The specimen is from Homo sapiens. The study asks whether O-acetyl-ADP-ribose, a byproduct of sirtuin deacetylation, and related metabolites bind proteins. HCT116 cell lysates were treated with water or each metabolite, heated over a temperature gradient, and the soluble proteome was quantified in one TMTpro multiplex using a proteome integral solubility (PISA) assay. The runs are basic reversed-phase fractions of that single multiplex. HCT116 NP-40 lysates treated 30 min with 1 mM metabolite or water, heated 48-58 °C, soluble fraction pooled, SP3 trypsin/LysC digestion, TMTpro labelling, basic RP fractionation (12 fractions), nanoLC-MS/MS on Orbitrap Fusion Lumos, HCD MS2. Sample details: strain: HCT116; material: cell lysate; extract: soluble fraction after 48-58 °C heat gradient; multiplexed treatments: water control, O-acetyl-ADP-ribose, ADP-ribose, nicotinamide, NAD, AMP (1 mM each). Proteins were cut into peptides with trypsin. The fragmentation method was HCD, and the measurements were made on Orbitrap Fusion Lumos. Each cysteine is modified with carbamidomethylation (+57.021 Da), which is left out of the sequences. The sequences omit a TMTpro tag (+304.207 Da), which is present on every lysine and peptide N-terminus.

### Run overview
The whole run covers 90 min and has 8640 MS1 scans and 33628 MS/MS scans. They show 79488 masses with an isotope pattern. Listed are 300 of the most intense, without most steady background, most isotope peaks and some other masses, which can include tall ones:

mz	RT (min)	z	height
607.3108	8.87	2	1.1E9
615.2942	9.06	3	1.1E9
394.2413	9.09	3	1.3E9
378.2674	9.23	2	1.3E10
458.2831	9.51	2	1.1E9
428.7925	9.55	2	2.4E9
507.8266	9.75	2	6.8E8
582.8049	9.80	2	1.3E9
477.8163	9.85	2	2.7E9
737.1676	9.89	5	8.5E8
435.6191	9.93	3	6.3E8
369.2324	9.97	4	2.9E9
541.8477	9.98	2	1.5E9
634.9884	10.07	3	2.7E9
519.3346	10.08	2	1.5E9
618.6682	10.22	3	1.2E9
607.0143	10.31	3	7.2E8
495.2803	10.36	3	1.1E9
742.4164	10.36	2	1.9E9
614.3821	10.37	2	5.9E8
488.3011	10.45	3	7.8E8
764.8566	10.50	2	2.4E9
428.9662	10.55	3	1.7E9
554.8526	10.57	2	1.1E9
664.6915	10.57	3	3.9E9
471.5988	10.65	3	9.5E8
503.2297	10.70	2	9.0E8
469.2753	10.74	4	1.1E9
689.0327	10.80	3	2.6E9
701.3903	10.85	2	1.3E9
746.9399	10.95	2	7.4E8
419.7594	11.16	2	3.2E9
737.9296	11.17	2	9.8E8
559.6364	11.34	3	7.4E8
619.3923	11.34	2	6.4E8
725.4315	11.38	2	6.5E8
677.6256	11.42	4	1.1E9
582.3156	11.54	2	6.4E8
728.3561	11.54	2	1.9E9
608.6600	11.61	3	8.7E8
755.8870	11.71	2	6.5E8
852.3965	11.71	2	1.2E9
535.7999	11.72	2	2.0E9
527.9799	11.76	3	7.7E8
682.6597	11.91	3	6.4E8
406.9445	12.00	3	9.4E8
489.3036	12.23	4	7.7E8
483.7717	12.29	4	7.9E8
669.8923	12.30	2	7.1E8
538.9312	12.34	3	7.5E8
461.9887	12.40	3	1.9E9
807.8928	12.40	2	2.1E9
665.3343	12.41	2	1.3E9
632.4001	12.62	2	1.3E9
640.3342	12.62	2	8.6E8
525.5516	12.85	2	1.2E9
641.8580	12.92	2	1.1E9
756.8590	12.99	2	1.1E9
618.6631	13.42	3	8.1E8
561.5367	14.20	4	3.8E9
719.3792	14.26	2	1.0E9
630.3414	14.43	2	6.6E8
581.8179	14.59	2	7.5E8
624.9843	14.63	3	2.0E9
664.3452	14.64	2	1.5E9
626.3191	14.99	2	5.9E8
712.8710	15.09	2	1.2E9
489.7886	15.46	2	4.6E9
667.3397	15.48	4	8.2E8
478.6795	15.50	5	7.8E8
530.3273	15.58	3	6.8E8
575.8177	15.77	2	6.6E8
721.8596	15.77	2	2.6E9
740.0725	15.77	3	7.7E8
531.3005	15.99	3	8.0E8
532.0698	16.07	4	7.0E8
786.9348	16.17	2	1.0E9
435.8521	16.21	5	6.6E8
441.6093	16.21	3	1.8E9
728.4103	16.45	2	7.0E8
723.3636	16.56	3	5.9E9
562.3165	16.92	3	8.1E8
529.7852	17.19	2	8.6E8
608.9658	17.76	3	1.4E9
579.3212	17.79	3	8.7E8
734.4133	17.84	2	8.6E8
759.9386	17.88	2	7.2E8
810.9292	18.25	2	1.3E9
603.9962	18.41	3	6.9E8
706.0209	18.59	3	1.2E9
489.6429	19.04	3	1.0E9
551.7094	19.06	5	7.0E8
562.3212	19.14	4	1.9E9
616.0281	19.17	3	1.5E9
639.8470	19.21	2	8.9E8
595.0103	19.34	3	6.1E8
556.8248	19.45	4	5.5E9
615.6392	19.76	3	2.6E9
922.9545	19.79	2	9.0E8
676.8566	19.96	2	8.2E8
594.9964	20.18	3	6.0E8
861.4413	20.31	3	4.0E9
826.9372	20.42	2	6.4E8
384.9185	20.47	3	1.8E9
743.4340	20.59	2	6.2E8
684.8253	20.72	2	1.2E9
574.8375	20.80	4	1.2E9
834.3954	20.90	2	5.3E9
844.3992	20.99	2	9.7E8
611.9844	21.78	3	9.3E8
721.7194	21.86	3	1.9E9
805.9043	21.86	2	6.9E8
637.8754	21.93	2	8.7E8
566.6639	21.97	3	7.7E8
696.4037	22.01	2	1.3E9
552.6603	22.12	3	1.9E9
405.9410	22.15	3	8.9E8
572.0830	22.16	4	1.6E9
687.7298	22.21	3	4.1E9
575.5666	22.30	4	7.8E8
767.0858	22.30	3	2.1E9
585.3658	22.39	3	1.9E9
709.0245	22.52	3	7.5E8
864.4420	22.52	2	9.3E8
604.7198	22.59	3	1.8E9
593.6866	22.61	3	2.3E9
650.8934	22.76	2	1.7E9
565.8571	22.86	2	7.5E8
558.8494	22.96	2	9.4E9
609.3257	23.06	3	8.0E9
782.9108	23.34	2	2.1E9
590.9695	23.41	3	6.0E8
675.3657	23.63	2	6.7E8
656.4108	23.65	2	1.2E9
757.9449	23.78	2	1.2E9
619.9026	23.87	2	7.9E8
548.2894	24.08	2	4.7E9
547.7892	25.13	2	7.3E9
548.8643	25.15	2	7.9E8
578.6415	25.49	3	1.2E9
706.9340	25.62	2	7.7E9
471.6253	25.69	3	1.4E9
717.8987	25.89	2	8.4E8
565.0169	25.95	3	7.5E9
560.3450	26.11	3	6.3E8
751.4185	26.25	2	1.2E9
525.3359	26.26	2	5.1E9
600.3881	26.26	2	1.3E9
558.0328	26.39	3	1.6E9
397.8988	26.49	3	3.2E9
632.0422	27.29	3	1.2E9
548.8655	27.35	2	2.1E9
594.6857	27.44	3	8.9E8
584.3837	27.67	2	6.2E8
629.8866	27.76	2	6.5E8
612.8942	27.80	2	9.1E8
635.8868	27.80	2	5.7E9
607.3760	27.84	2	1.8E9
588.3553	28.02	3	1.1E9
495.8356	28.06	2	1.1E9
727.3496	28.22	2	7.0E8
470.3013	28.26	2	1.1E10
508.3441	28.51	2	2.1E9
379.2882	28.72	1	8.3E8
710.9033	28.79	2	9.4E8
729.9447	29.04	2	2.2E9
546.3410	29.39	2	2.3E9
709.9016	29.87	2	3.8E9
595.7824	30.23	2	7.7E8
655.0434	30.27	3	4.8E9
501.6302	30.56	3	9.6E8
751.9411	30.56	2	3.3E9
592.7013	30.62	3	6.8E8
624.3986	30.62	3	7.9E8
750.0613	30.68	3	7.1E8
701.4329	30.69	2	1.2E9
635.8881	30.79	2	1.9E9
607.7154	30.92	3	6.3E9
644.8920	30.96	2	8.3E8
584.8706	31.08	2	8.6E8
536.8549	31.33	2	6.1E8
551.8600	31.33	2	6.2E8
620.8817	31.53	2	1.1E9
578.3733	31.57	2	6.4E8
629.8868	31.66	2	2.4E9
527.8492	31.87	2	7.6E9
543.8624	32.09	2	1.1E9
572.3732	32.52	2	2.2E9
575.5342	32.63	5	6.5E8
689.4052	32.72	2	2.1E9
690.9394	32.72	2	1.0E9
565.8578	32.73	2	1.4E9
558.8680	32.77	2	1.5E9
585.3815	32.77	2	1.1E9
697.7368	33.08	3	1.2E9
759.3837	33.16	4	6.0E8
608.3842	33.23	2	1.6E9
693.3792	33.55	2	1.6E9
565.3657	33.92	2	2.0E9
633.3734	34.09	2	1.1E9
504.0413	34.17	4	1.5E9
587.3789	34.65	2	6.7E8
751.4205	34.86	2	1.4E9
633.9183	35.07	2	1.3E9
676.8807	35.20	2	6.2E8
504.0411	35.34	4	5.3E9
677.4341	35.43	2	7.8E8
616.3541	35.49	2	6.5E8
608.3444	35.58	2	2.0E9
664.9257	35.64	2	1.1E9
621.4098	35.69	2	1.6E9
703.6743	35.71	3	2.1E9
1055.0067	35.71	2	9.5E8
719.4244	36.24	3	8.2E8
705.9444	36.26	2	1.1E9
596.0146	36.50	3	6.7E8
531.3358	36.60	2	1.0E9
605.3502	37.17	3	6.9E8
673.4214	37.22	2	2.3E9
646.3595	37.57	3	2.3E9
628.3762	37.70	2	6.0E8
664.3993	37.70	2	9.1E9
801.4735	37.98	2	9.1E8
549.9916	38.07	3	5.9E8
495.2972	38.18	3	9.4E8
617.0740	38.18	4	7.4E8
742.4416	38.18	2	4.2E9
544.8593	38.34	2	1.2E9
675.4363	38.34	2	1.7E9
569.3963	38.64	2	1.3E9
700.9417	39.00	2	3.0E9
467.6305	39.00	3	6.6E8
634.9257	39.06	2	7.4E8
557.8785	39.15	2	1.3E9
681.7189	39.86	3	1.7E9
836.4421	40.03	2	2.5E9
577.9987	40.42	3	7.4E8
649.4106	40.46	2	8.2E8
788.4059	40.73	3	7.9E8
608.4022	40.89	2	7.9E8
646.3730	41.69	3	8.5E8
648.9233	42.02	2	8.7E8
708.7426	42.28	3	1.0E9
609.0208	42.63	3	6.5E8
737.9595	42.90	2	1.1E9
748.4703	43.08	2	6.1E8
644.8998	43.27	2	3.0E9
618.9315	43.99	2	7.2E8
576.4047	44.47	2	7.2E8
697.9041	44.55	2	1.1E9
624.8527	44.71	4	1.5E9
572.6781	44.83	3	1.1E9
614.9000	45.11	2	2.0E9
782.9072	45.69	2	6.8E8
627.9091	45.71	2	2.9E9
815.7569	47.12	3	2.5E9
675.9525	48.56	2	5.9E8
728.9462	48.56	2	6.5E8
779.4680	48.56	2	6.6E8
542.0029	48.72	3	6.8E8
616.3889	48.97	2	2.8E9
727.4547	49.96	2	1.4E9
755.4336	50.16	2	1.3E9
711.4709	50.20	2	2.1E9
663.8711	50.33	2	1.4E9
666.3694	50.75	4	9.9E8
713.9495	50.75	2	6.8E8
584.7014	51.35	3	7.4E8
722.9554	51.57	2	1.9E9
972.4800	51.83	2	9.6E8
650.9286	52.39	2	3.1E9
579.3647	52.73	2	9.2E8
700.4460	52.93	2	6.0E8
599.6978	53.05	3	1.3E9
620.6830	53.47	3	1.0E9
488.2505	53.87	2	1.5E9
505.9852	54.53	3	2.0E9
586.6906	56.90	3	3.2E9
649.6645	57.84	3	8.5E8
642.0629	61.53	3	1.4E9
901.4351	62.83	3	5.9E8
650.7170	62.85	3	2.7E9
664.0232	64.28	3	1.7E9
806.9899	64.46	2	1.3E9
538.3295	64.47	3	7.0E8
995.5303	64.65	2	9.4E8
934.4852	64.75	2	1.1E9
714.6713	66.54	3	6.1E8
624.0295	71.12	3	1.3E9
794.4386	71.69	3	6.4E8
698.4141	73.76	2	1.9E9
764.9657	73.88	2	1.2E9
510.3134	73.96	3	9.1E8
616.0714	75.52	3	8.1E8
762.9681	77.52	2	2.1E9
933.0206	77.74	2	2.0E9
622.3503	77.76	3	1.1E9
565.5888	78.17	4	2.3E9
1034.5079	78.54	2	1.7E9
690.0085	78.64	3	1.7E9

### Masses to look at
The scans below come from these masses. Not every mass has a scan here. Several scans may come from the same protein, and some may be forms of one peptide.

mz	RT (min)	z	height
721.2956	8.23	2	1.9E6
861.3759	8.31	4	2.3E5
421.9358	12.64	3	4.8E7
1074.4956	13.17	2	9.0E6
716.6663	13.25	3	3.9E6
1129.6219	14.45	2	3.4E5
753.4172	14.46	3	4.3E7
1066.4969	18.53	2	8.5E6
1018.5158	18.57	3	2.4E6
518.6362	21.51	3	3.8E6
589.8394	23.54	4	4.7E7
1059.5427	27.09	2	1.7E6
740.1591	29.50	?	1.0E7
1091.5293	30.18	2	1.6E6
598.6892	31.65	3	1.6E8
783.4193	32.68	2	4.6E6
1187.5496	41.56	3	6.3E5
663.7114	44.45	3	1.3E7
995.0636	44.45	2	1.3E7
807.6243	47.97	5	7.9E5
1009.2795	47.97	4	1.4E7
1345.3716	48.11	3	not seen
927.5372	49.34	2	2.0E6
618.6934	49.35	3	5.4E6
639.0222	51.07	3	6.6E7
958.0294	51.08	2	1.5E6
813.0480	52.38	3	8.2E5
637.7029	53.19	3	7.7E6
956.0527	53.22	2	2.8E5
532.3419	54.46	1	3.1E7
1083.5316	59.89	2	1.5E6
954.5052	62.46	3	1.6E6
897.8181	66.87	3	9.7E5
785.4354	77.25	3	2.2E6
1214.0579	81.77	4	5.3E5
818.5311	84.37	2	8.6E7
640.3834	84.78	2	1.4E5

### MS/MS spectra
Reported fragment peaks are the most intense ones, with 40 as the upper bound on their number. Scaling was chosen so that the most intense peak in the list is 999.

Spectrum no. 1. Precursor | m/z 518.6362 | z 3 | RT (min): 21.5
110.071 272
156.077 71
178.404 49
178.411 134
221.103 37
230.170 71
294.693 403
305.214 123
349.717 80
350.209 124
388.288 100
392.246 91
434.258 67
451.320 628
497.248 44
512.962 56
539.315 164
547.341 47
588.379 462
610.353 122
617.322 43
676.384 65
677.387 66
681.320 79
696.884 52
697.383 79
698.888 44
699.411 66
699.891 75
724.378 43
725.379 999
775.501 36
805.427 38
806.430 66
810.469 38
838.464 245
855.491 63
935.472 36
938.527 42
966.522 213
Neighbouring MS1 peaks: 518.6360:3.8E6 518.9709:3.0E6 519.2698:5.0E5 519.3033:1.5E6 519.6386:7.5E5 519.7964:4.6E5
Identified fragments: 451.32 [y1], 588.38 [y2], 294.69 [y2²⁺], 392.25 [b1], 539.32 [b2], 610.35 [b3], 725.38 [b4], 838.46 [b5], 966.52 [b6], 699.41 [y3-NH3], 350.21 [y3-NH3²⁺], 697.38 [a4], 810.47 [a5], 938.53 [a6], 512.96 [precursor-NH3³⁺], 110.07 [imm(H)], 305.21 [intact tag]
Best hit: SFADLQHK - 0.99
From: TRAF2 and NCK-interacting protein kinase (TNIK, Q9UKE5)

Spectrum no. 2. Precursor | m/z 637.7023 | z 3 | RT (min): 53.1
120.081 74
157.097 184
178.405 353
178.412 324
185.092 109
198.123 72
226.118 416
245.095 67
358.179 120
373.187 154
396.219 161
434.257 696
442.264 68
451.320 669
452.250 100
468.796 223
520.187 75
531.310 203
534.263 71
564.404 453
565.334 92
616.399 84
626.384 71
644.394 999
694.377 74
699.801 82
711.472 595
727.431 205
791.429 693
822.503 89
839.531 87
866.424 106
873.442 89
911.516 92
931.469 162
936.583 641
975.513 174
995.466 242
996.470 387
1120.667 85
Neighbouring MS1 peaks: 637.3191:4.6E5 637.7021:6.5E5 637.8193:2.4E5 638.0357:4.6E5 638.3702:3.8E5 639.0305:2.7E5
Identified fragments: 451.32 [y1], 564.40 [y2], 711.47 [y3], 839.53 [y4], 936.58 [y5], 468.80 [y5²⁺], 1120.67 [y7], 434.26 [b1], 531.31 [b2], 644.39 [b3], 791.43 [b4], 975.51 [b6], 822.50 [y4-NH3], 626.38 [b3-H2O], 727.43 [b4-CH4SO], 911.52 [b6-CH4SO], 616.40 [a3], 157.10 [int(PS-CO)], 185.09 [int(PS)], 198.12 [int(PQ-CO)], 226.12 [int(PQ)], 245.10 [int(M[Oxidation]P)], 358.18 [int(PLM[Oxidation])], 373.19 [int(PQF)], 120.08 [imm(F)]
Best hit: EPLM[Oxidation]PSPQFIK - 0.99
From: Mitochondrial import receptor subunit TOM70 (TOMM70, O94826)

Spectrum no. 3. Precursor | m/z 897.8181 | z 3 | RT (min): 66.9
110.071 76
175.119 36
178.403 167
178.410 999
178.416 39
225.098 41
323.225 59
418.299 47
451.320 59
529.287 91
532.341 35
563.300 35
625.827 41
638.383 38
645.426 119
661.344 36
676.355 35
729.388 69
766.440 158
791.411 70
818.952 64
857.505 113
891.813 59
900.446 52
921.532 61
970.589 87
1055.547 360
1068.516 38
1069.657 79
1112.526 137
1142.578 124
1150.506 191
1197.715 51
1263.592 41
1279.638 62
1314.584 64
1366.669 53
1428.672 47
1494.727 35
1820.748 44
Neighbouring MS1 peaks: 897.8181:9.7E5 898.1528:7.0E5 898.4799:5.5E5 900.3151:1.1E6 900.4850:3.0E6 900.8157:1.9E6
Identified fragments: 175.12 [y1], 729.39 [y7], 1055.55 [y11], 1142.58 [y12], 1279.64 [y13], 1366.67 [y14], 1494.73 [y15], 418.30 [b1], 532.34 [b2], 645.43 [b3], 857.51 [b5], 970.59 [b6], 1069.66 [b7], 1197.72 [b8], 818.95 [b12²⁺], 891.81 [precursor-H2O³⁺], 225.10 [int(SH)], 110.07 [imm(H)]
Best hit: INLPDLVQQSHSPAGTPTEGLGR - 0.99
From: TRAF2 and NCK-interacting protein kinase (TNIK, Q9UKE5)

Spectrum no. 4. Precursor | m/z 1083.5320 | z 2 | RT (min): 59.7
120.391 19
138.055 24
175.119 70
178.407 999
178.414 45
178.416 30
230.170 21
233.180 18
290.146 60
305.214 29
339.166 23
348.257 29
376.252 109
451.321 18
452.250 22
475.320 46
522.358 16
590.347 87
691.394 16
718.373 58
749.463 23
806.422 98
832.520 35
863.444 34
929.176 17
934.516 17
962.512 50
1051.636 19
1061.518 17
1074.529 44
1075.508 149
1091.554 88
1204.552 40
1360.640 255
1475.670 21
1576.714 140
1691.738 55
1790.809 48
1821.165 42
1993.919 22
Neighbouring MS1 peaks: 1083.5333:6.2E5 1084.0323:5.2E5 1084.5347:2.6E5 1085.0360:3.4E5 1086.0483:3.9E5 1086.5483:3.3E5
Identified fragments: 175.12 [y1], 290.15 [y2], 718.37 [y6], 1075.51 [y9], 1204.55 [y10], 1360.64 [y12], 1475.67 [y13], 1576.71 [y14], 1691.74 [y15], 1790.81 [y16], 376.25 [b1], 475.32 [b2], 590.35 [b3], 691.39 [b4], 806.42 [b5], 863.44 [b6], 962.51 [b7], 1091.55 [b8], 348.26 [a1], 934.52 [a7], 1074.53 [precursor-H2O²⁺], 305.21 [intact tag]
Best hit: AVDTDGVEPMESVLEDR - 0.99
From: Glutamyl-tRNA(Gln) amidotransferase subunit C, mitochondrial (GATC, O43716)

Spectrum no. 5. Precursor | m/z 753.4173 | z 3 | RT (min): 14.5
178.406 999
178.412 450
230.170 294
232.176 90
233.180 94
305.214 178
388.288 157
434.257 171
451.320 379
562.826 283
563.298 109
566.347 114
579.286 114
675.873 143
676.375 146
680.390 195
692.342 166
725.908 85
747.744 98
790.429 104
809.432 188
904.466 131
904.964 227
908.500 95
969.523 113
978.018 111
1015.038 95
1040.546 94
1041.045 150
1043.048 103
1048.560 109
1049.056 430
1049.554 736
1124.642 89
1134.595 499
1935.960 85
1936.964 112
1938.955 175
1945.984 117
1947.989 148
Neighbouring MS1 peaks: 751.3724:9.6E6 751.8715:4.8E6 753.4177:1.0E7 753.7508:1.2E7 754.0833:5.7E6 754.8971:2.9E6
Identified fragments: 451.32 [y1], 566.35 [y2], 680.39 [y3], 809.43 [y4], 908.50 [y5], 1134.60 [y7], 434.26 [b1], 563.30 [b2], 692.34 [b3], 1124.64 [b4], 562.83 [b4²⁺], 675.87 [b6²⁺], 904.47 [b10²⁺], 747.74 [precursor-NH3³⁺], 305.21 [intact tag], 676.38 [b6²⁺ iso1], 904.96 [b10²⁺ iso1]
Best hit: EEEKPEVENDK - 0.99
From: Nuclear receptor corepressor 2 (NCOR2, Q9Y618)

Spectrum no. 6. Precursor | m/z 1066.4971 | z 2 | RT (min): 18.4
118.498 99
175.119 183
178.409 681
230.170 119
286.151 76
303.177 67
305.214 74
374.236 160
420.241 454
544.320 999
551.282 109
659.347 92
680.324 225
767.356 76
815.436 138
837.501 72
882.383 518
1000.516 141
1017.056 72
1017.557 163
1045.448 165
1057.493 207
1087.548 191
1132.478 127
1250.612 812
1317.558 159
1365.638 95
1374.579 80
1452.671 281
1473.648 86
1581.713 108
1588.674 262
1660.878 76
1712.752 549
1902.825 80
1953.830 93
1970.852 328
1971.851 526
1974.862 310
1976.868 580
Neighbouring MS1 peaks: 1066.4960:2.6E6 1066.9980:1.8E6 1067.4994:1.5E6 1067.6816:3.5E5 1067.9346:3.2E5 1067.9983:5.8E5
Identified fragments: 175.12 [y1], 303.18 [y2], 544.32 [y4], 659.35 [y5], 815.44 [y7], 1000.52 [y9], 1087.55 [y10], 1250.61 [y11], 1365.64 [y12], 1452.67 [y13], 1581.71 [y14], 1712.75 [y15], 420.24 [b1], 551.28 [b2], 680.32 [b3], 767.36 [b4], 882.38 [b5], 1045.45 [b6], 1132.48 [b7], 1317.56 [b9], 1374.58 [b10], 1473.65 [b11], 1588.67 [b12], 286.15 [y2-NH3], 1057.49 [precursor-H2O²⁺], 305.21 [intact tag]
Best hit: DMESDYSGQGVDQLQR - 0.99
From: Thymidylate synthase (TYMS, P04818)

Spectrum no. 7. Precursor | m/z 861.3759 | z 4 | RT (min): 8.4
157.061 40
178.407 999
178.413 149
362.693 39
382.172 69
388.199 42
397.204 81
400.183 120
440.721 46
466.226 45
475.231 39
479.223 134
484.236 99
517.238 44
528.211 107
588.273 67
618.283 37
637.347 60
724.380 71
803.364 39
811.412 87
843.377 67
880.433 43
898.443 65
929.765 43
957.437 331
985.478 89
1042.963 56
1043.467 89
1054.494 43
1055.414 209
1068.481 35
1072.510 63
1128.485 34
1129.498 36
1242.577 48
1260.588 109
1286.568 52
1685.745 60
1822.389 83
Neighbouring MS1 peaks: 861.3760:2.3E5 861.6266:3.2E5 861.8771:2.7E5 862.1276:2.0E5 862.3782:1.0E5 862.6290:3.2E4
Identified fragments: 1055.41 [y10], 528.21 [y10²⁺], 637.35 [b4], 724.38 [b5], 811.41 [b6], 898.44 [b7], 985.48 [b8], 1072.51 [b9], 1260.59 [b11], 517.24 [y5-H3PO4], 588.27 [y6-H3PO4], 803.36 [y8-H3PO4], 957.44 [y10-H3PO4], 479.22 [y10-H3PO4²⁺], 1286.57 [y14-H3PO4], 1685.75 [y18-H3PO4], 843.38 [y18-H3PO4²⁺], 1042.96 [y22-H3PO4²⁺], 880.43 [b7-H2O], 1054.49 [b9-H2O], 1242.58 [b11-H2O], 400.18 [int(PSSQ)], 1043.47 [y22-H3PO4²⁺ iso1]
Best hit: TSSGSSSSSSTPSSQPSSQGGSQPGSQAGSS[Phospho]ER - 0.45; TSSGSSSSSSTPSSQPSSQGGSQPGSQAGS[Phospho]SER - 0.40
From: TRAF2 and NCK-interacting protein kinase (TNIK, Q9UKE5)

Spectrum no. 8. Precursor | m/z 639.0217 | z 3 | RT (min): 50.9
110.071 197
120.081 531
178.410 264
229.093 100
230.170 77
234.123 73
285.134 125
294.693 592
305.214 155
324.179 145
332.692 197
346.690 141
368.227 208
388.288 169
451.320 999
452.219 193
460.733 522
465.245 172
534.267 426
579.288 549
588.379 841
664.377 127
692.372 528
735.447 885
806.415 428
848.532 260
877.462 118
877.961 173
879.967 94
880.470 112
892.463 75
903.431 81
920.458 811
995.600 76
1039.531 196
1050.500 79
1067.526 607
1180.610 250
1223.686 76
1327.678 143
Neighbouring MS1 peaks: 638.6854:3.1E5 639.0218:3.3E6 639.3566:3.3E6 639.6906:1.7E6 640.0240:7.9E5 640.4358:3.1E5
Identified fragments: 451.32 [y1], 588.38 [y2], 294.69 [y2²⁺], 735.45 [y3], 368.23 [y3²⁺], 848.53 [y4], 995.60 [y5], 1223.69 [y7], 465.25 [b1], 579.29 [b2], 692.37 [b3], 806.42 [b4], 920.46 [b5], 1067.53 [b6], 1180.61 [b7], 1327.68 [b8], 903.43 [b5-NH3], 1050.50 [b6-NH3], 664.38 [a3], 892.46 [a5], 1039.53 [a6], 229.09 [int(NN)], 285.13 [int(FH)], 110.07 [imm(H)], 120.08 [imm(F)], 305.21 [intact tag]
Best hit: CNINNFIFHK - 0.99
From: Protein kinase C delta type (PRKCD, Q05655)

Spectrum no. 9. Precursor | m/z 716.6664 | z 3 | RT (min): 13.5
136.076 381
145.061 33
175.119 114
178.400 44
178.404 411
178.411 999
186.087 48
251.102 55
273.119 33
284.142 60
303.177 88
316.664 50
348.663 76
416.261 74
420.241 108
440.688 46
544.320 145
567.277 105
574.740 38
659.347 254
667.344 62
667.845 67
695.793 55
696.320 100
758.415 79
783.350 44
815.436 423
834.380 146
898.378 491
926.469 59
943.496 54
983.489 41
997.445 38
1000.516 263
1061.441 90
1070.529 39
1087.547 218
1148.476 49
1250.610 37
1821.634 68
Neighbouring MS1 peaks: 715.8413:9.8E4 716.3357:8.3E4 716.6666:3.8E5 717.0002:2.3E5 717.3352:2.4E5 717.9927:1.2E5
Relative to scan 6, the neutral mass is about 16.00 Da heavier. Shared peaks include that scan's y1, y2, y4, y5, y7, y9, y10 and y11. Shifted by that mass: that scan's b2 to 567.28, b3 to 696.32, b4 to 783.35, b5 to 898.38, b6 to 1061.44.
Identified fragments: 175.12 [y1], 303.18 [y2], 416.26 [y3], 544.32 [y4], 659.35 [y5], 758.42 [y6], 815.44 [y7], 943.50 [y8], 1000.52 [y9], 1087.55 [y10], 1250.61 [y11], 420.24 [b1], 567.28 [b2], 696.32 [b3], 783.35 [b4], 898.38 [b5], 1061.44 [b6], 1148.48 [b7], 926.47 [y8-NH3], 983.49 [y9-NH3], 1070.53 [y10-NH3], 834.38 [b5-CH4SO], 997.45 [b6-CH4SO], 145.06 [int(SG)], 186.09 [int(GQ)], 251.10 [int(YS)], 273.12 [int(SGQ)], 136.08 [imm(Y)]
Best hit: DM[Oxidation]ESDYSGQGVDQLQR - 0.99
From: Thymidylate synthase (TYMS, P04818)

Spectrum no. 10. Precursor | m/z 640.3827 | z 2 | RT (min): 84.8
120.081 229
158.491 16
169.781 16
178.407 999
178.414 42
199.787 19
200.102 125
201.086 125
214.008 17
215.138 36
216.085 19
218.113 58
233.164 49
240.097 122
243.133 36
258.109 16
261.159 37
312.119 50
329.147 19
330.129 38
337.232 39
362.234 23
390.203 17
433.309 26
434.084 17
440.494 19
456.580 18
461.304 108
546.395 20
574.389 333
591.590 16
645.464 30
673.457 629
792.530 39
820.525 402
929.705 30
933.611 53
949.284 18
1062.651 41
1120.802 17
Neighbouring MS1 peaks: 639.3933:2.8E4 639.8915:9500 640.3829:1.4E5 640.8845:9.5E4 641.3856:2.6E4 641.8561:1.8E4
Identified fragments: 218.11 [y2], 362.23 [b1], 461.30 [b2], 574.39 [b3], 673.46 [b4], 820.53 [b5], 933.61 [b6], 1062.65 [b7], 200.10 [y2-H2O], 201.09 [y2-NH3], 329.15 [y3-H2O], 330.13 [y3-NH3], 433.31 [a2], 546.40 [a3], 645.46 [a4], 792.53 [a5], 215.14 [int(LE-CO)], 233.16 [int(FL-CO)], 240.10 [int(EQ-H2O)], 243.13 [int(LE)], 258.11 [int(EQ)], 261.16 [int(FL)], 390.20 [int(FLE)], 120.08 [imm(F)]
Best hit: GVLVFLEQA - 0.99
From: Serine--tRNA ligase, cytoplasmic (SARS1, P49591)

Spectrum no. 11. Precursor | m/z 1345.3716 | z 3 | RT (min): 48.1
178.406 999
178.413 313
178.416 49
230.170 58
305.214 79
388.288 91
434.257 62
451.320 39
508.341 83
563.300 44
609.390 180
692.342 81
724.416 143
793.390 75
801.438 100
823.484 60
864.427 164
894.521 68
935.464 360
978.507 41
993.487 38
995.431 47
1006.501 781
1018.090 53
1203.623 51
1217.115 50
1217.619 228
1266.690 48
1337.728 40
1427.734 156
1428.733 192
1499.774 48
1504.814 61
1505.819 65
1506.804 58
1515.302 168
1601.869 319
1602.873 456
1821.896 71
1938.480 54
Identified fragments: 451.32 [y1], 508.34 [y2], 609.39 [y3], 724.42 [y4], 823.48 [y5], 894.52 [y6], 1504.81 [y12], 1601.87 [y13], 801.44 [y13²⁺], 434.26 [b1], 563.30 [b2], 692.34 [b3], 793.39 [b4], 864.43 [b5], 935.46 [b6], 1006.50 [b7], 1217.12 [b17²⁺], 978.51 [a7], 305.21 [intact tag], 1505.82 [y12 iso1], 1602.87 [y13 iso1]
Best hit: EEETAAAPPVEEGEEQKPPAAEELAVDTGK - 0.99
From: Nuclear receptor corepressor 2 (NCOR2, Q9Y618)

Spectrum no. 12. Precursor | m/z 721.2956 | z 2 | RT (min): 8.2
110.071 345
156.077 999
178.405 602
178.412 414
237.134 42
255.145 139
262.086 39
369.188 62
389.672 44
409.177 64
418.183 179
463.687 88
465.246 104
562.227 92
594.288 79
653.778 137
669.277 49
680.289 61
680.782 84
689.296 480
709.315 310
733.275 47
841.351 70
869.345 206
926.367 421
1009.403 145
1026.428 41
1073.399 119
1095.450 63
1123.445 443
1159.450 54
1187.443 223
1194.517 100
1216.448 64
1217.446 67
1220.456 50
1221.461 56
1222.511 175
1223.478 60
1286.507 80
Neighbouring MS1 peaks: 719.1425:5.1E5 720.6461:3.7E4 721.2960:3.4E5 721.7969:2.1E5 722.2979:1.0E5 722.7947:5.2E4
Identified fragments: 156.08 [y1], 255.15 [y2], 369.19 [y3], 733.28 [y6], 465.25 [b1], 594.29 [b2], 709.32 [b3], 869.35 [b4], 926.37 [b5], 1073.40 [b6], 1187.44 [b7], 1286.51 [b8], 237.13 [y2-H2O], 669.28 [y6-CH4SO], 1009.40 [b6-CH4SO], 1123.45 [b7-CH4SO], 1222.51 [b8-CH4SO], 841.35 [a4], 1159.45 [a7], 689.30 [precursor-CH4SO²⁺], 262.09 [int(M[Oxidation]N)], 110.07 [imm(H)]
Best hit: CEDCGM[Oxidation]NVH - 0.99
From: Protein kinase C delta type (PRKCD, Q05655)

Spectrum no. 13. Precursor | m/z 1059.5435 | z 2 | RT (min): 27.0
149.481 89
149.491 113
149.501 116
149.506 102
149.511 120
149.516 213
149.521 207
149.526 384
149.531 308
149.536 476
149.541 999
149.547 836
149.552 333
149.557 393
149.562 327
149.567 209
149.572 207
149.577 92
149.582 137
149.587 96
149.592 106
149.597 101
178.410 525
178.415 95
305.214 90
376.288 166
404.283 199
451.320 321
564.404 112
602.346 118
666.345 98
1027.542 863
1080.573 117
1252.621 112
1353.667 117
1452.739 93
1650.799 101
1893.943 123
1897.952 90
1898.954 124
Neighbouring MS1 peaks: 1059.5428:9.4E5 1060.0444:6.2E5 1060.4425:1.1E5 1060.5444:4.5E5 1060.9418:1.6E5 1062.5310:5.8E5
Identified fragments: 451.32 [y1], 564.40 [y2], 1080.57 [y6], 1252.62 [y8], 1353.67 [y9], 1452.74 [y10], 404.28 [b1], 666.35 [b3], 1650.80 [y12-CH4SO], 602.35 [b3-CH4SO], 376.29 [a1], 1027.54 [precursor-CH4SO²⁺], 305.21 [intact tag]
Best hit: VM[Oxidation]DVTGDEEEEIK - 0.90
From: TRAF2 and NCK-interacting protein kinase (TNIK, Q9UKE5)

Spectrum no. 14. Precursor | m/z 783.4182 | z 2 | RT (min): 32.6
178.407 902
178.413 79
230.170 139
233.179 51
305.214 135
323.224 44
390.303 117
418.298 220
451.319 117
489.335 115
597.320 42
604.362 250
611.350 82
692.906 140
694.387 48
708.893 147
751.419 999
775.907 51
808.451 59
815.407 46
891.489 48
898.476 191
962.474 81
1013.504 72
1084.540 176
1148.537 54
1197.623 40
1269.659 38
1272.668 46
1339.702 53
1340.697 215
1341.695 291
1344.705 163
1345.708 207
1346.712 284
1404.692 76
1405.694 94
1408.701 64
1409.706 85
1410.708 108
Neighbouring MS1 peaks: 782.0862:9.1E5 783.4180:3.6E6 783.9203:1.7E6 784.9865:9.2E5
Identified fragments: 451.32 [y1], 611.35 [y2], 815.41 [y4], 962.47 [y5], 1148.54 [y7], 418.30 [b1], 489.34 [b2], 604.36 [b3], 808.45 [b5], 694.39 [y3-CH4SO], 898.48 [y5-CH4SO], 1013.50 [y6-CH4SO], 1084.54 [y7-CH4SO], 891.49 [b6-CH4SO], 390.30 [a1], 751.42 [precursor-CH4SO²⁺], 305.21 [intact tag]
Best hit: IADFGM[Oxidation]CK - 0.55; LADFGM[Oxidation]CK - 0.40
From: Protein kinase C delta type (PRKCD, Q05655) (or a close relative)

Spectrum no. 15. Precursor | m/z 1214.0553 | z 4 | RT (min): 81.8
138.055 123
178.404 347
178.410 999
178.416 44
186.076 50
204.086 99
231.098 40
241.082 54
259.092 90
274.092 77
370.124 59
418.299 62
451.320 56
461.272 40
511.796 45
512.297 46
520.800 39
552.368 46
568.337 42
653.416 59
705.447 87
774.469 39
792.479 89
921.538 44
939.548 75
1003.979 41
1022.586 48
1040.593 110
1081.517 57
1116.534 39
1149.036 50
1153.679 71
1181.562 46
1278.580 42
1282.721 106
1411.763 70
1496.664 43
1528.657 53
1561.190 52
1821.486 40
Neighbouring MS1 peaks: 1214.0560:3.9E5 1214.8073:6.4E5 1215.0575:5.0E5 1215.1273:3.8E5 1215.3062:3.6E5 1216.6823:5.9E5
Identified fragments: 451.32 [y1], 552.37 [y2], 653.42 [y3], 1003.98 [y13²⁺], 418.30 [b1], 705.45 [b4], 792.48 [b5], 939.55 [b6], 1040.59 [b7], 1153.68 [b8], 1282.72 [b9], 1411.76 [b10], 774.47 [b5-H2O], 921.54 [b6-H2O], 1022.59 [b7-H2O]
Best hit: ISSLSFTLEEEEEGGEEEEEAAM[Oxidation]YEEEM[Oxidation]EREEITTK - 0.90
From: Protein FAM50A (FAM50A, Q14320)

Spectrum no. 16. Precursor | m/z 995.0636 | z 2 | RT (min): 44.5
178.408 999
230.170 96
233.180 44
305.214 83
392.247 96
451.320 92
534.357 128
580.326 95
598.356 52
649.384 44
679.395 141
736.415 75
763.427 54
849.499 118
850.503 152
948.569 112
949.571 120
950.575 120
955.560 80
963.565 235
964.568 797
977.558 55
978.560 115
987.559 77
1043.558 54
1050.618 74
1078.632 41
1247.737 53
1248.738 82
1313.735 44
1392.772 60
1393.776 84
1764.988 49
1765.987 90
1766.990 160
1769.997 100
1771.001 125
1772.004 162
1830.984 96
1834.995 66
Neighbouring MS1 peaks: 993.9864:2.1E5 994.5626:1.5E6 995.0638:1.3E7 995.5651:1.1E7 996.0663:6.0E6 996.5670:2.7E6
Identified fragments: 451.32 [y1], 598.36 [y2], 392.25 [b1], 580.33 [b3], 679.40 [b4], 736.42 [b5], 849.50 [b6], 948.57 [b7], 534.36 [y2-CH4SO], 649.38 [y3-CH4SO], 763.43 [y4-CH4SO], 977.56 [y6-CH4SO], 1392.77 [y10-NH3], 305.21 [intact tag], 949.57 [b7 iso1], 950.58 [b7 iso2], 1393.78 [y10-NH3 iso1]
Best hit: SSTVGLVTLNDM[Oxidation]K - 0.99
From: Protein FAM50A (FAM50A, Q14320) (or a close relative)

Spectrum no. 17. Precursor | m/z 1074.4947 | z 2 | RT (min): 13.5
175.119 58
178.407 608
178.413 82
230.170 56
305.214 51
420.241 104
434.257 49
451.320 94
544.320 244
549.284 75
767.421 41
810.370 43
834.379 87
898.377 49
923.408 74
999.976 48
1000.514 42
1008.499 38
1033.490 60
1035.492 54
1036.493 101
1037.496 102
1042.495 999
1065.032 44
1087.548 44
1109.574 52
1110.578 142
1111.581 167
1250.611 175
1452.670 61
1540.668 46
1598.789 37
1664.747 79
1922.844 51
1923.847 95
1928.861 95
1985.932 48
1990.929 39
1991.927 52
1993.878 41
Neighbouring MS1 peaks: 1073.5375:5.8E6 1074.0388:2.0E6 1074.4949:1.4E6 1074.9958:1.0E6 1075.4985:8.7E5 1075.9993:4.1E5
Same neutral mass as scan 9, at another charge and at about the same time. The peaks in common include that scan's b1, b5, y1, y4, y9, y10 and y11.
Identified fragments: 175.12 [y1], 544.32 [y4], 1000.51 [y9], 1087.55 [y10], 1250.61 [y11], 1452.67 [y13], 420.24 [b1], 898.38 [b5], 1664.75 [y15-CH4SO], 834.38 [b5-CH4SO], 1540.67 [b12-CH4SO], 1042.50 [precursor-CH4SO²⁺], 305.21 [intact tag]
Best hit: DM[Oxidation]ESDYSGQGVDQLQR - 0.90
From: Thymidylate synthase (TYMS, P04818)

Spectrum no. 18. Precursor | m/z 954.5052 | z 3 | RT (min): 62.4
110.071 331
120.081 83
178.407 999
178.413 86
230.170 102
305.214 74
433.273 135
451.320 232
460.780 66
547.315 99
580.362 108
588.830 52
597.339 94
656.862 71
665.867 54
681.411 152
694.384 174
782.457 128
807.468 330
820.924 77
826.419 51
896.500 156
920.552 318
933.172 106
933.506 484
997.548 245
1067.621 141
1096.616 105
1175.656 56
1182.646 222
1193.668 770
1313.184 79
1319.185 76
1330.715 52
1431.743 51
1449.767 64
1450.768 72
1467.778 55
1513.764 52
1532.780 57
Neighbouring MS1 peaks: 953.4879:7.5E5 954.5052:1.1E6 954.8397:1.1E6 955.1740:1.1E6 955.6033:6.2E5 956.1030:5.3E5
Identified fragments: 451.32 [y1], 580.36 [y2], 681.41 [y3], 782.46 [y4], 896.50 [y5], 997.55 [y6], 1096.62 [y7], 1193.67 [y8], 597.34 [y8²⁺], 665.87 [y9²⁺], 433.27 [b1], 547.32 [b2], 694.38 [b3], 807.47 [b4], 920.55 [b5], 1067.62 [b6], 1182.65 [b7], 1175.66 [y8-H2O], 588.83 [y8-NH3²⁺], 656.86 [y9-H2O²⁺], 1467.78 [b10-CH4SO], 1513.76 [b10-H2O], 933.17 [precursor-CH4SO³⁺], 110.07 [imm(H)], 120.08 [imm(F)], 305.21 [intact tag]
Best hit: QNFLLFDM[Oxidation]TTHPVTNTTEK - 0.99
From: Golgi phosphoprotein 3-like (GOLPH3L, Q9H4A5)

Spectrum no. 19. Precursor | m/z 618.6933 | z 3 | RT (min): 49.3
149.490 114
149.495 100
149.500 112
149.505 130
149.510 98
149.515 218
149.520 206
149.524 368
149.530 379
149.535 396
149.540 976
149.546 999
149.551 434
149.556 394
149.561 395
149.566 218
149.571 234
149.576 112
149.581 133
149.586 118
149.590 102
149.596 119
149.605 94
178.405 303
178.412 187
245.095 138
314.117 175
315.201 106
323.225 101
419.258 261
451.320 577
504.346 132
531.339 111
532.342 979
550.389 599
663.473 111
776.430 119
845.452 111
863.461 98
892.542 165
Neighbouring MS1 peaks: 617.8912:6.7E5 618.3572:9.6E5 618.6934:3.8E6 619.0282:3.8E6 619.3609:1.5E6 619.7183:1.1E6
Identified fragments: 451.32 [y1], 550.39 [y2], 663.47 [y3], 892.54 [y5], 419.26 [b1], 532.34 [b2], 776.43 [b4], 863.46 [b5], 845.45 [b5-H2O], 504.35 [a2]
Best hit: NIPM[Oxidation]SVNDIVK - 0.99
From: DnaJ homolog subfamily B member 4 (DNAJB4, Q9UDY4)

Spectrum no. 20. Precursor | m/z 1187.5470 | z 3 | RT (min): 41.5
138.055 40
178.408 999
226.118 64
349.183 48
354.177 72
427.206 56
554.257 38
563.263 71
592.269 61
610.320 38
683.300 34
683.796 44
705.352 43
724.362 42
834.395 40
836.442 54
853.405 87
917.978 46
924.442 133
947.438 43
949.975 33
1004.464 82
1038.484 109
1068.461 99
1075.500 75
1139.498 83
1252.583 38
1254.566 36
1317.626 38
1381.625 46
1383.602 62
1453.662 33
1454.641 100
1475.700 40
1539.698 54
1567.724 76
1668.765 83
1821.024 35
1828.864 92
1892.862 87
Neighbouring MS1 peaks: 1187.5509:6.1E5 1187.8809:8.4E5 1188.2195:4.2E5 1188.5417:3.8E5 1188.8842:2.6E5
Identified fragments: 349.18 [y3], 592.27 [y5], 705.35 [y6], 834.40 [y7], 1068.46 [y9], 1139.50 [y10], 1252.58 [y11], 1381.63 [y12], 1539.70 [y14], 1892.86 [y17], 610.32 [b3], 724.36 [b4], 853.41 [b5], 924.44 [b6], 1038.48 [b7], 1254.57 [b9], 1383.60 [b10], 1454.64 [b11], 1567.72 [b12], 1668.77 [b13], 1004.46 [y9-CH4SO], 1075.50 [y10-CH4SO], 1317.63 [y12-CH4SO], 1475.70 [y14-CH4SO], 1828.86 [y17-CH4SO], 226.12 [int(PQ)], 354.18 [int(PQQ)]
Best hit: SM[Oxidation]ANEANSEEAITPQQSAELASM[Oxidation]ELNESSR - 0.99
From: Nuclear receptor corepressor 2 (NCOR2, Q9Y618)

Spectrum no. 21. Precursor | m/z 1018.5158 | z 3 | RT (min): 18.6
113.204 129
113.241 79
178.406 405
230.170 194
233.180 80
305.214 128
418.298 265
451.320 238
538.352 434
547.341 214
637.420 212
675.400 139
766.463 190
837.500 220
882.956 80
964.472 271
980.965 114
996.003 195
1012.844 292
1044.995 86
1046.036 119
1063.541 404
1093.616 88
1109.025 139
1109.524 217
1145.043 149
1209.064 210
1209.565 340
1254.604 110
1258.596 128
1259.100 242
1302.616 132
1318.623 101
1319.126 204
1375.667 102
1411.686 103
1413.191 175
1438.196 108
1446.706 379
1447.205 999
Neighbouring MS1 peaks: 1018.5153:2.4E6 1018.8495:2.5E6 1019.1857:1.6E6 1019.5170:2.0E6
Identified fragments: 451.32 [y1], 538.35 [y2], 637.42 [y3], 766.46 [y4], 837.50 [y5], 1093.62 [y7], 882.96 [y12²⁺], 996.00 [y14²⁺], 1318.62 [y19²⁺], 418.30 [b1], 547.34 [b2], 675.40 [b3], 964.47 [b5], 1063.54 [b6], 980.97 [b13²⁺], 1045.00 [b14²⁺], 1109.03 [b15²⁺], 1209.06 [b17²⁺], 1258.60 [b18²⁺], 1012.84 [precursor-NH3³⁺], 305.21 [intact tag], 1109.52 [b15²⁺ iso1], 1209.57 [b17²⁺ iso1], 1259.10 [b18²⁺ iso1], 1319.13 [y19²⁺ iso1]
Best hit: LEQCEVPEREEQEQQAEVSK - 0.99
From: Smoothelin (SMTN, P53814)

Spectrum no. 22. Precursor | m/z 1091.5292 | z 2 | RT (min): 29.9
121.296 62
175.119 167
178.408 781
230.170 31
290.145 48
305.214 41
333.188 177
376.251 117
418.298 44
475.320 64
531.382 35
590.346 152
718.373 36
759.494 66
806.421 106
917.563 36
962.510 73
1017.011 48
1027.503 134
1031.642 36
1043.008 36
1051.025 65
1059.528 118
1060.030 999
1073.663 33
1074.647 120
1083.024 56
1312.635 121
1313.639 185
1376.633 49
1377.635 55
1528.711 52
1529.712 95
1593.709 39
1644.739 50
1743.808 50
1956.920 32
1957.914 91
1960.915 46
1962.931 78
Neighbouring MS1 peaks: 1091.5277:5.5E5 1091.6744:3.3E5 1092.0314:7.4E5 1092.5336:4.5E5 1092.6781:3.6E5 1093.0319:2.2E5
Compared with scan 4, the neutral mass is about 15.99 Da heavier. Recurring here: scan 4's b1, b2, b3, b5, b7, y1, y2 and y6. Shifted by that mass: scan 4's y12 to 1376.63.
Identified fragments: 175.12 [y1], 290.15 [y2], 718.37 [y6], 1376.63 [y12], 376.25 [b1], 475.32 [b2], 590.35 [b3], 806.42 [b5], 962.51 [b7], 1027.50 [y9-CH4SO], 1312.64 [y12-CH4SO], 1528.71 [y14-CH4SO], 1059.53 [precursor-CH4SO²⁺], 1083.02 [precursor-NH3²⁺], 305.21 [intact tag], 1313.64 [y12-CH4SO iso1], 1377.64 [y12 iso1], 1529.71 [y14-CH4SO iso1]
Best hit: AVDTDGVEPM[Oxidation]ESVLEDR - 0.99
From: Glutamyl-tRNA(Gln) amidotransferase subunit C, mitochondrial (GATC, O43716)

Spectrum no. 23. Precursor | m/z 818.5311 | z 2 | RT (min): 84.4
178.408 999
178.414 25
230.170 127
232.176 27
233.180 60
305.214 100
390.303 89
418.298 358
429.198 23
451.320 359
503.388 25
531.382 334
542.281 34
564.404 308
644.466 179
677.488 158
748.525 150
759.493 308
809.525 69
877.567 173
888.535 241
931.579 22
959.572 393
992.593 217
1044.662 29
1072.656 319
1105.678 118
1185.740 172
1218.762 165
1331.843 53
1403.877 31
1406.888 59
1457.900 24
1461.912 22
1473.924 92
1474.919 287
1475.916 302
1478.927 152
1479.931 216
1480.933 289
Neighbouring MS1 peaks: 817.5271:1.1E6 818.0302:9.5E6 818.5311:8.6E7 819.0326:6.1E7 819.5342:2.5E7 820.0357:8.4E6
Identified fragments: 451.32 [y1], 564.40 [y2], 677.49 [y3], 748.53 [y4], 877.57 [y5], 992.59 [y6], 1105.68 [y7], 1218.76 [y8], 418.30 [b1], 531.38 [b2], 644.47 [b3], 759.49 [b4], 888.54 [b5], 959.57 [b6], 1072.66 [b7], 1185.74 [b8], 390.30 [a1], 503.39 [a2], 931.58 [a6], 1044.66 [a7], 809.53 [precursor-H2O²⁺], 429.20 [int(IDEA)], 305.21 [intact tag]
Best hit: LLIDEAILK - 0.99
From: Serine--tRNA ligase, cytoplasmic (SARS1, P49591)

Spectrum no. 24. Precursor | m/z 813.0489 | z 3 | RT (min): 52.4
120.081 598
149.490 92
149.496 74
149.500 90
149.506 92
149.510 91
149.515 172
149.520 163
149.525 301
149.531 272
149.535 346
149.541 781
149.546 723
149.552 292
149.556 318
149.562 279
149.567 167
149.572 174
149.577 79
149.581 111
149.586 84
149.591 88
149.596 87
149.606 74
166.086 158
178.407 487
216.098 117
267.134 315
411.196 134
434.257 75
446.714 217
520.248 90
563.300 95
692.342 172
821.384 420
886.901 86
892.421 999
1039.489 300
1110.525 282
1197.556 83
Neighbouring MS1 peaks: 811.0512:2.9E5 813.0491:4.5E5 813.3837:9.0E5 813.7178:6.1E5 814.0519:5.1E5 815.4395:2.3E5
Identified fragments: 166.09 [y1], 267.13 [y2], 434.26 [b1], 563.30 [b2], 692.34 [b3], 821.38 [b4], 892.42 [b5], 1039.49 [b6], 1110.53 [b7], 1197.56 [b8], 120.08 [imm(F)]
Best hit: EEEEAFASSQSSQGAQSLTF - 0.99
From: Rab5 GDP/GTP exchange factor (RABGEF1, Q9UJ41)

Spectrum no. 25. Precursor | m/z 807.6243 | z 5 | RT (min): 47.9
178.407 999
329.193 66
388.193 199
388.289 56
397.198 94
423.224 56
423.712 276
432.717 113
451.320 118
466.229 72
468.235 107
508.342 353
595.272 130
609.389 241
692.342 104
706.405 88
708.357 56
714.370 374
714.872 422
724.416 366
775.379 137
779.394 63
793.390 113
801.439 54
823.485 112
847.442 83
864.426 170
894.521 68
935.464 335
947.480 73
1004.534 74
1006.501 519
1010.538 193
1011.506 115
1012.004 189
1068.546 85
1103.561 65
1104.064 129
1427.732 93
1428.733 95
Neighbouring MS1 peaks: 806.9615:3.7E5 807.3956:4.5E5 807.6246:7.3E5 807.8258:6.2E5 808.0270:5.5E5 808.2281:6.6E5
Same neutral mass as scan 11, in a different charge state and at about the same time. The peaks in common include that scan's b7, y1, y2, y3, y4, y5, y6 and y13²⁺.
Identified fragments: 451.32 [y1], 508.34 [y2], 609.39 [y3], 724.42 [y4], 823.49 [y5], 894.52 [y6], 801.44 [y13²⁺], 692.34 [b3], 793.39 [b4], 864.43 [b5], 935.46 [b6], 1006.50 [b7], 1103.56 [b8], 706.41 [y4-H2O], 775.38 [b4-H2O], 423.22 [int(PPVE)], 466.23 [int(PPAAE)], 595.27 [int(PPAAEE)]
Best hit: EEETAAAPPVEEGEEQKPPAAEELAVDTGK - 0.90
From: Nuclear receptor corepressor 2 (NCOR2, Q9Y618)

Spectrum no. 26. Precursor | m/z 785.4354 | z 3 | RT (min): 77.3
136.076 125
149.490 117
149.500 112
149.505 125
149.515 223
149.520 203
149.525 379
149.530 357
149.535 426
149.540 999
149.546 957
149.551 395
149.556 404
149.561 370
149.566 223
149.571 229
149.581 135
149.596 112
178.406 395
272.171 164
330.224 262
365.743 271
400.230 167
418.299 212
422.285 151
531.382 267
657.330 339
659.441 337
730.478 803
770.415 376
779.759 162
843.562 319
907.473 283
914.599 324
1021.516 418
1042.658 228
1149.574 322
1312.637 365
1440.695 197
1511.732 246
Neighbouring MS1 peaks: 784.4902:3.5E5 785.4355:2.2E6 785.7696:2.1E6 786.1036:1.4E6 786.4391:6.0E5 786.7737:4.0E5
Identified fragments: 272.17 [y2], 400.23 [y3], 657.33 [y5], 770.42 [y6], 907.47 [y7], 1021.52 [y8], 1149.57 [y9], 1312.64 [y10], 1440.70 [y11], 1511.73 [y12], 418.30 [b1], 531.38 [b2], 659.44 [b3], 730.48 [b4], 843.56 [b5], 914.60 [b6], 1042.66 [b7], 779.76 [precursor-NH3³⁺], 136.08 [imm(Y)]
Best hit: LLQALAQYQNHLQEQPR - 0.99
From: Myb-binding protein 1A (MYBBP1A, Q9BQG0)

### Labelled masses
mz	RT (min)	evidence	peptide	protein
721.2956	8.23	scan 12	CEDCGM[Oxidation]NVH	PRKCD
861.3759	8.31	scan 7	TSSGSSSSSSTPSSQPSSQGGSQPGSQAGSS[Phospho]ER (site uncertain)	TNIK
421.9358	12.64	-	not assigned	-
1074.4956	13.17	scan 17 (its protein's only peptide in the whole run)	DM[Oxidation]ESDYSGQGVDQLQR	TYMS (rests on one peptide)
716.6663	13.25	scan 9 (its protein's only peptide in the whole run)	DM[Oxidation]ESDYSGQGVDQLQR	TYMS (rests on one peptide)
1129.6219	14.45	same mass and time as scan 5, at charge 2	EEEKPEVENDK	NCOR2
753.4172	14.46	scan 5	EEEKPEVENDK	NCOR2
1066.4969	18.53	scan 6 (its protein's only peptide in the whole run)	DMESDYSGQGVDQLQR	TYMS (rests on one peptide)
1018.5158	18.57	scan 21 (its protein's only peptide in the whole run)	LEQCEVPEREEQEQQAEVSK	SMTN (rests on one peptide)
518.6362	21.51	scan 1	SFADLQHK	TNIK
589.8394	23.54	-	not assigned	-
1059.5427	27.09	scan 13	VM[Oxidation]DVTGDEEEEIK	TNIK
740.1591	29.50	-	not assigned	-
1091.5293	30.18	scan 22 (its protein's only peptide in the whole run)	AVDTDGVEPM[Oxidation]ESVLEDR	GATC (rests on one peptide)
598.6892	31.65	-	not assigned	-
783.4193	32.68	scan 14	IADFGM[Oxidation]CK (I or L uncertain)	PRKCD (or a close relative)
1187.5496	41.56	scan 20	SM[Oxidation]ANEANSEEAITPQQSAELASM[Oxidation]ELNESSR	NCOR2
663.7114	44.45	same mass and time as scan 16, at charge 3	SSTVGLVTLNDM[Oxidation]K	FAM50A (or a close relative)
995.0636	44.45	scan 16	SSTVGLVTLNDM[Oxidation]K	FAM50A (or a close relative)
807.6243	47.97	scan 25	EEETAAAPPVEEGEEQKPPAAEELAVDTGK	NCOR2
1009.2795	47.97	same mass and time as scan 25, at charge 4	EEETAAAPPVEEGEEQKPPAAEELAVDTGK	NCOR2
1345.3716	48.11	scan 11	EEETAAAPPVEEGEEQKPPAAEELAVDTGK	NCOR2
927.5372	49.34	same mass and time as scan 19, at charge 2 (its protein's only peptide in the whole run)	NIPM[Oxidation]SVNDIVK	DNAJB4 (rests on one peptide)
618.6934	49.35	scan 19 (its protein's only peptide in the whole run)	NIPM[Oxidation]SVNDIVK	DNAJB4 (rests on one peptide)
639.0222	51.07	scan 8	CNINNFIFHK	PRKCD
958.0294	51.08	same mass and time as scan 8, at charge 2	CNINNFIFHK	PRKCD
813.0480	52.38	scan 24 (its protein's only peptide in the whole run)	EEEEAFASSQSSQGAQSLTF	RABGEF1 (rests on one peptide)
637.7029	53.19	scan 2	EPLM[Oxidation]PSPQFIK	TOMM70
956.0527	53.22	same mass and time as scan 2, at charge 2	EPLM[Oxidation]PSPQFIK	TOMM70
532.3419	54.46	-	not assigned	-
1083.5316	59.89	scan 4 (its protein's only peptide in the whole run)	AVDTDGVEPMESVLEDR	GATC (rests on one peptide)
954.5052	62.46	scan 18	QNFLLFDM[Oxidation]TTHPVTNTTEK	GOLPH3L
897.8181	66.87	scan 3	INLPDLVQQSHSPAGTPTEGLGR	TNIK
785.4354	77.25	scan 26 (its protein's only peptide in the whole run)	LLQALAQYQNHLQEQPR	MYBBP1A (rests on one peptide)
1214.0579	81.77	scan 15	ISSLSFTLEEEEEGGEEEEEAAM[Oxidation]YEEEM[Oxidation]EREEITTK	FAM50A
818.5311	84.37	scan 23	LLIDEAILK	SARS1
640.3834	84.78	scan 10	GVLVFLEQA	SARS1

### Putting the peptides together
- Scans 1, 3, 7 and 13: 4 peptides of TRAF2 and NCK-interacting protein kinase (TNIK, Q9UKE5). These scans cover residues 55-67, 725-757, 927-949 and 1184-1191 of its 1360 residues.
- Scans 5, 11, 20 and 25: 3 peptides of Nuclear receptor corepressor 2 (NCOR2, Q9Y618). These scans cover residues 532-542, 585-614 and 828-857 of its 2514 residues.
- Scans 8, 12 and 14: 3 peptides of Protein kinase C delta type (PRKCD, Q05655). These scans cover residues 261-269, 344-353 and 489-496 of its 676 residues. 1 of the peptides could also come from a close relative.
- Scans 10 and 23: 2 peptides of Serine--tRNA ligase, cytoplasmic (SARS1, P49591). These scans cover residues 108-116 and 198-206 of its 514 residues.
- Scans 15 and 16: 2 peptides of Protein FAM50A (FAM50A, Q14320). These scans cover residues 62-74 and 117-152 of its 339 residues. 1 of the peptides could also come from a close relative.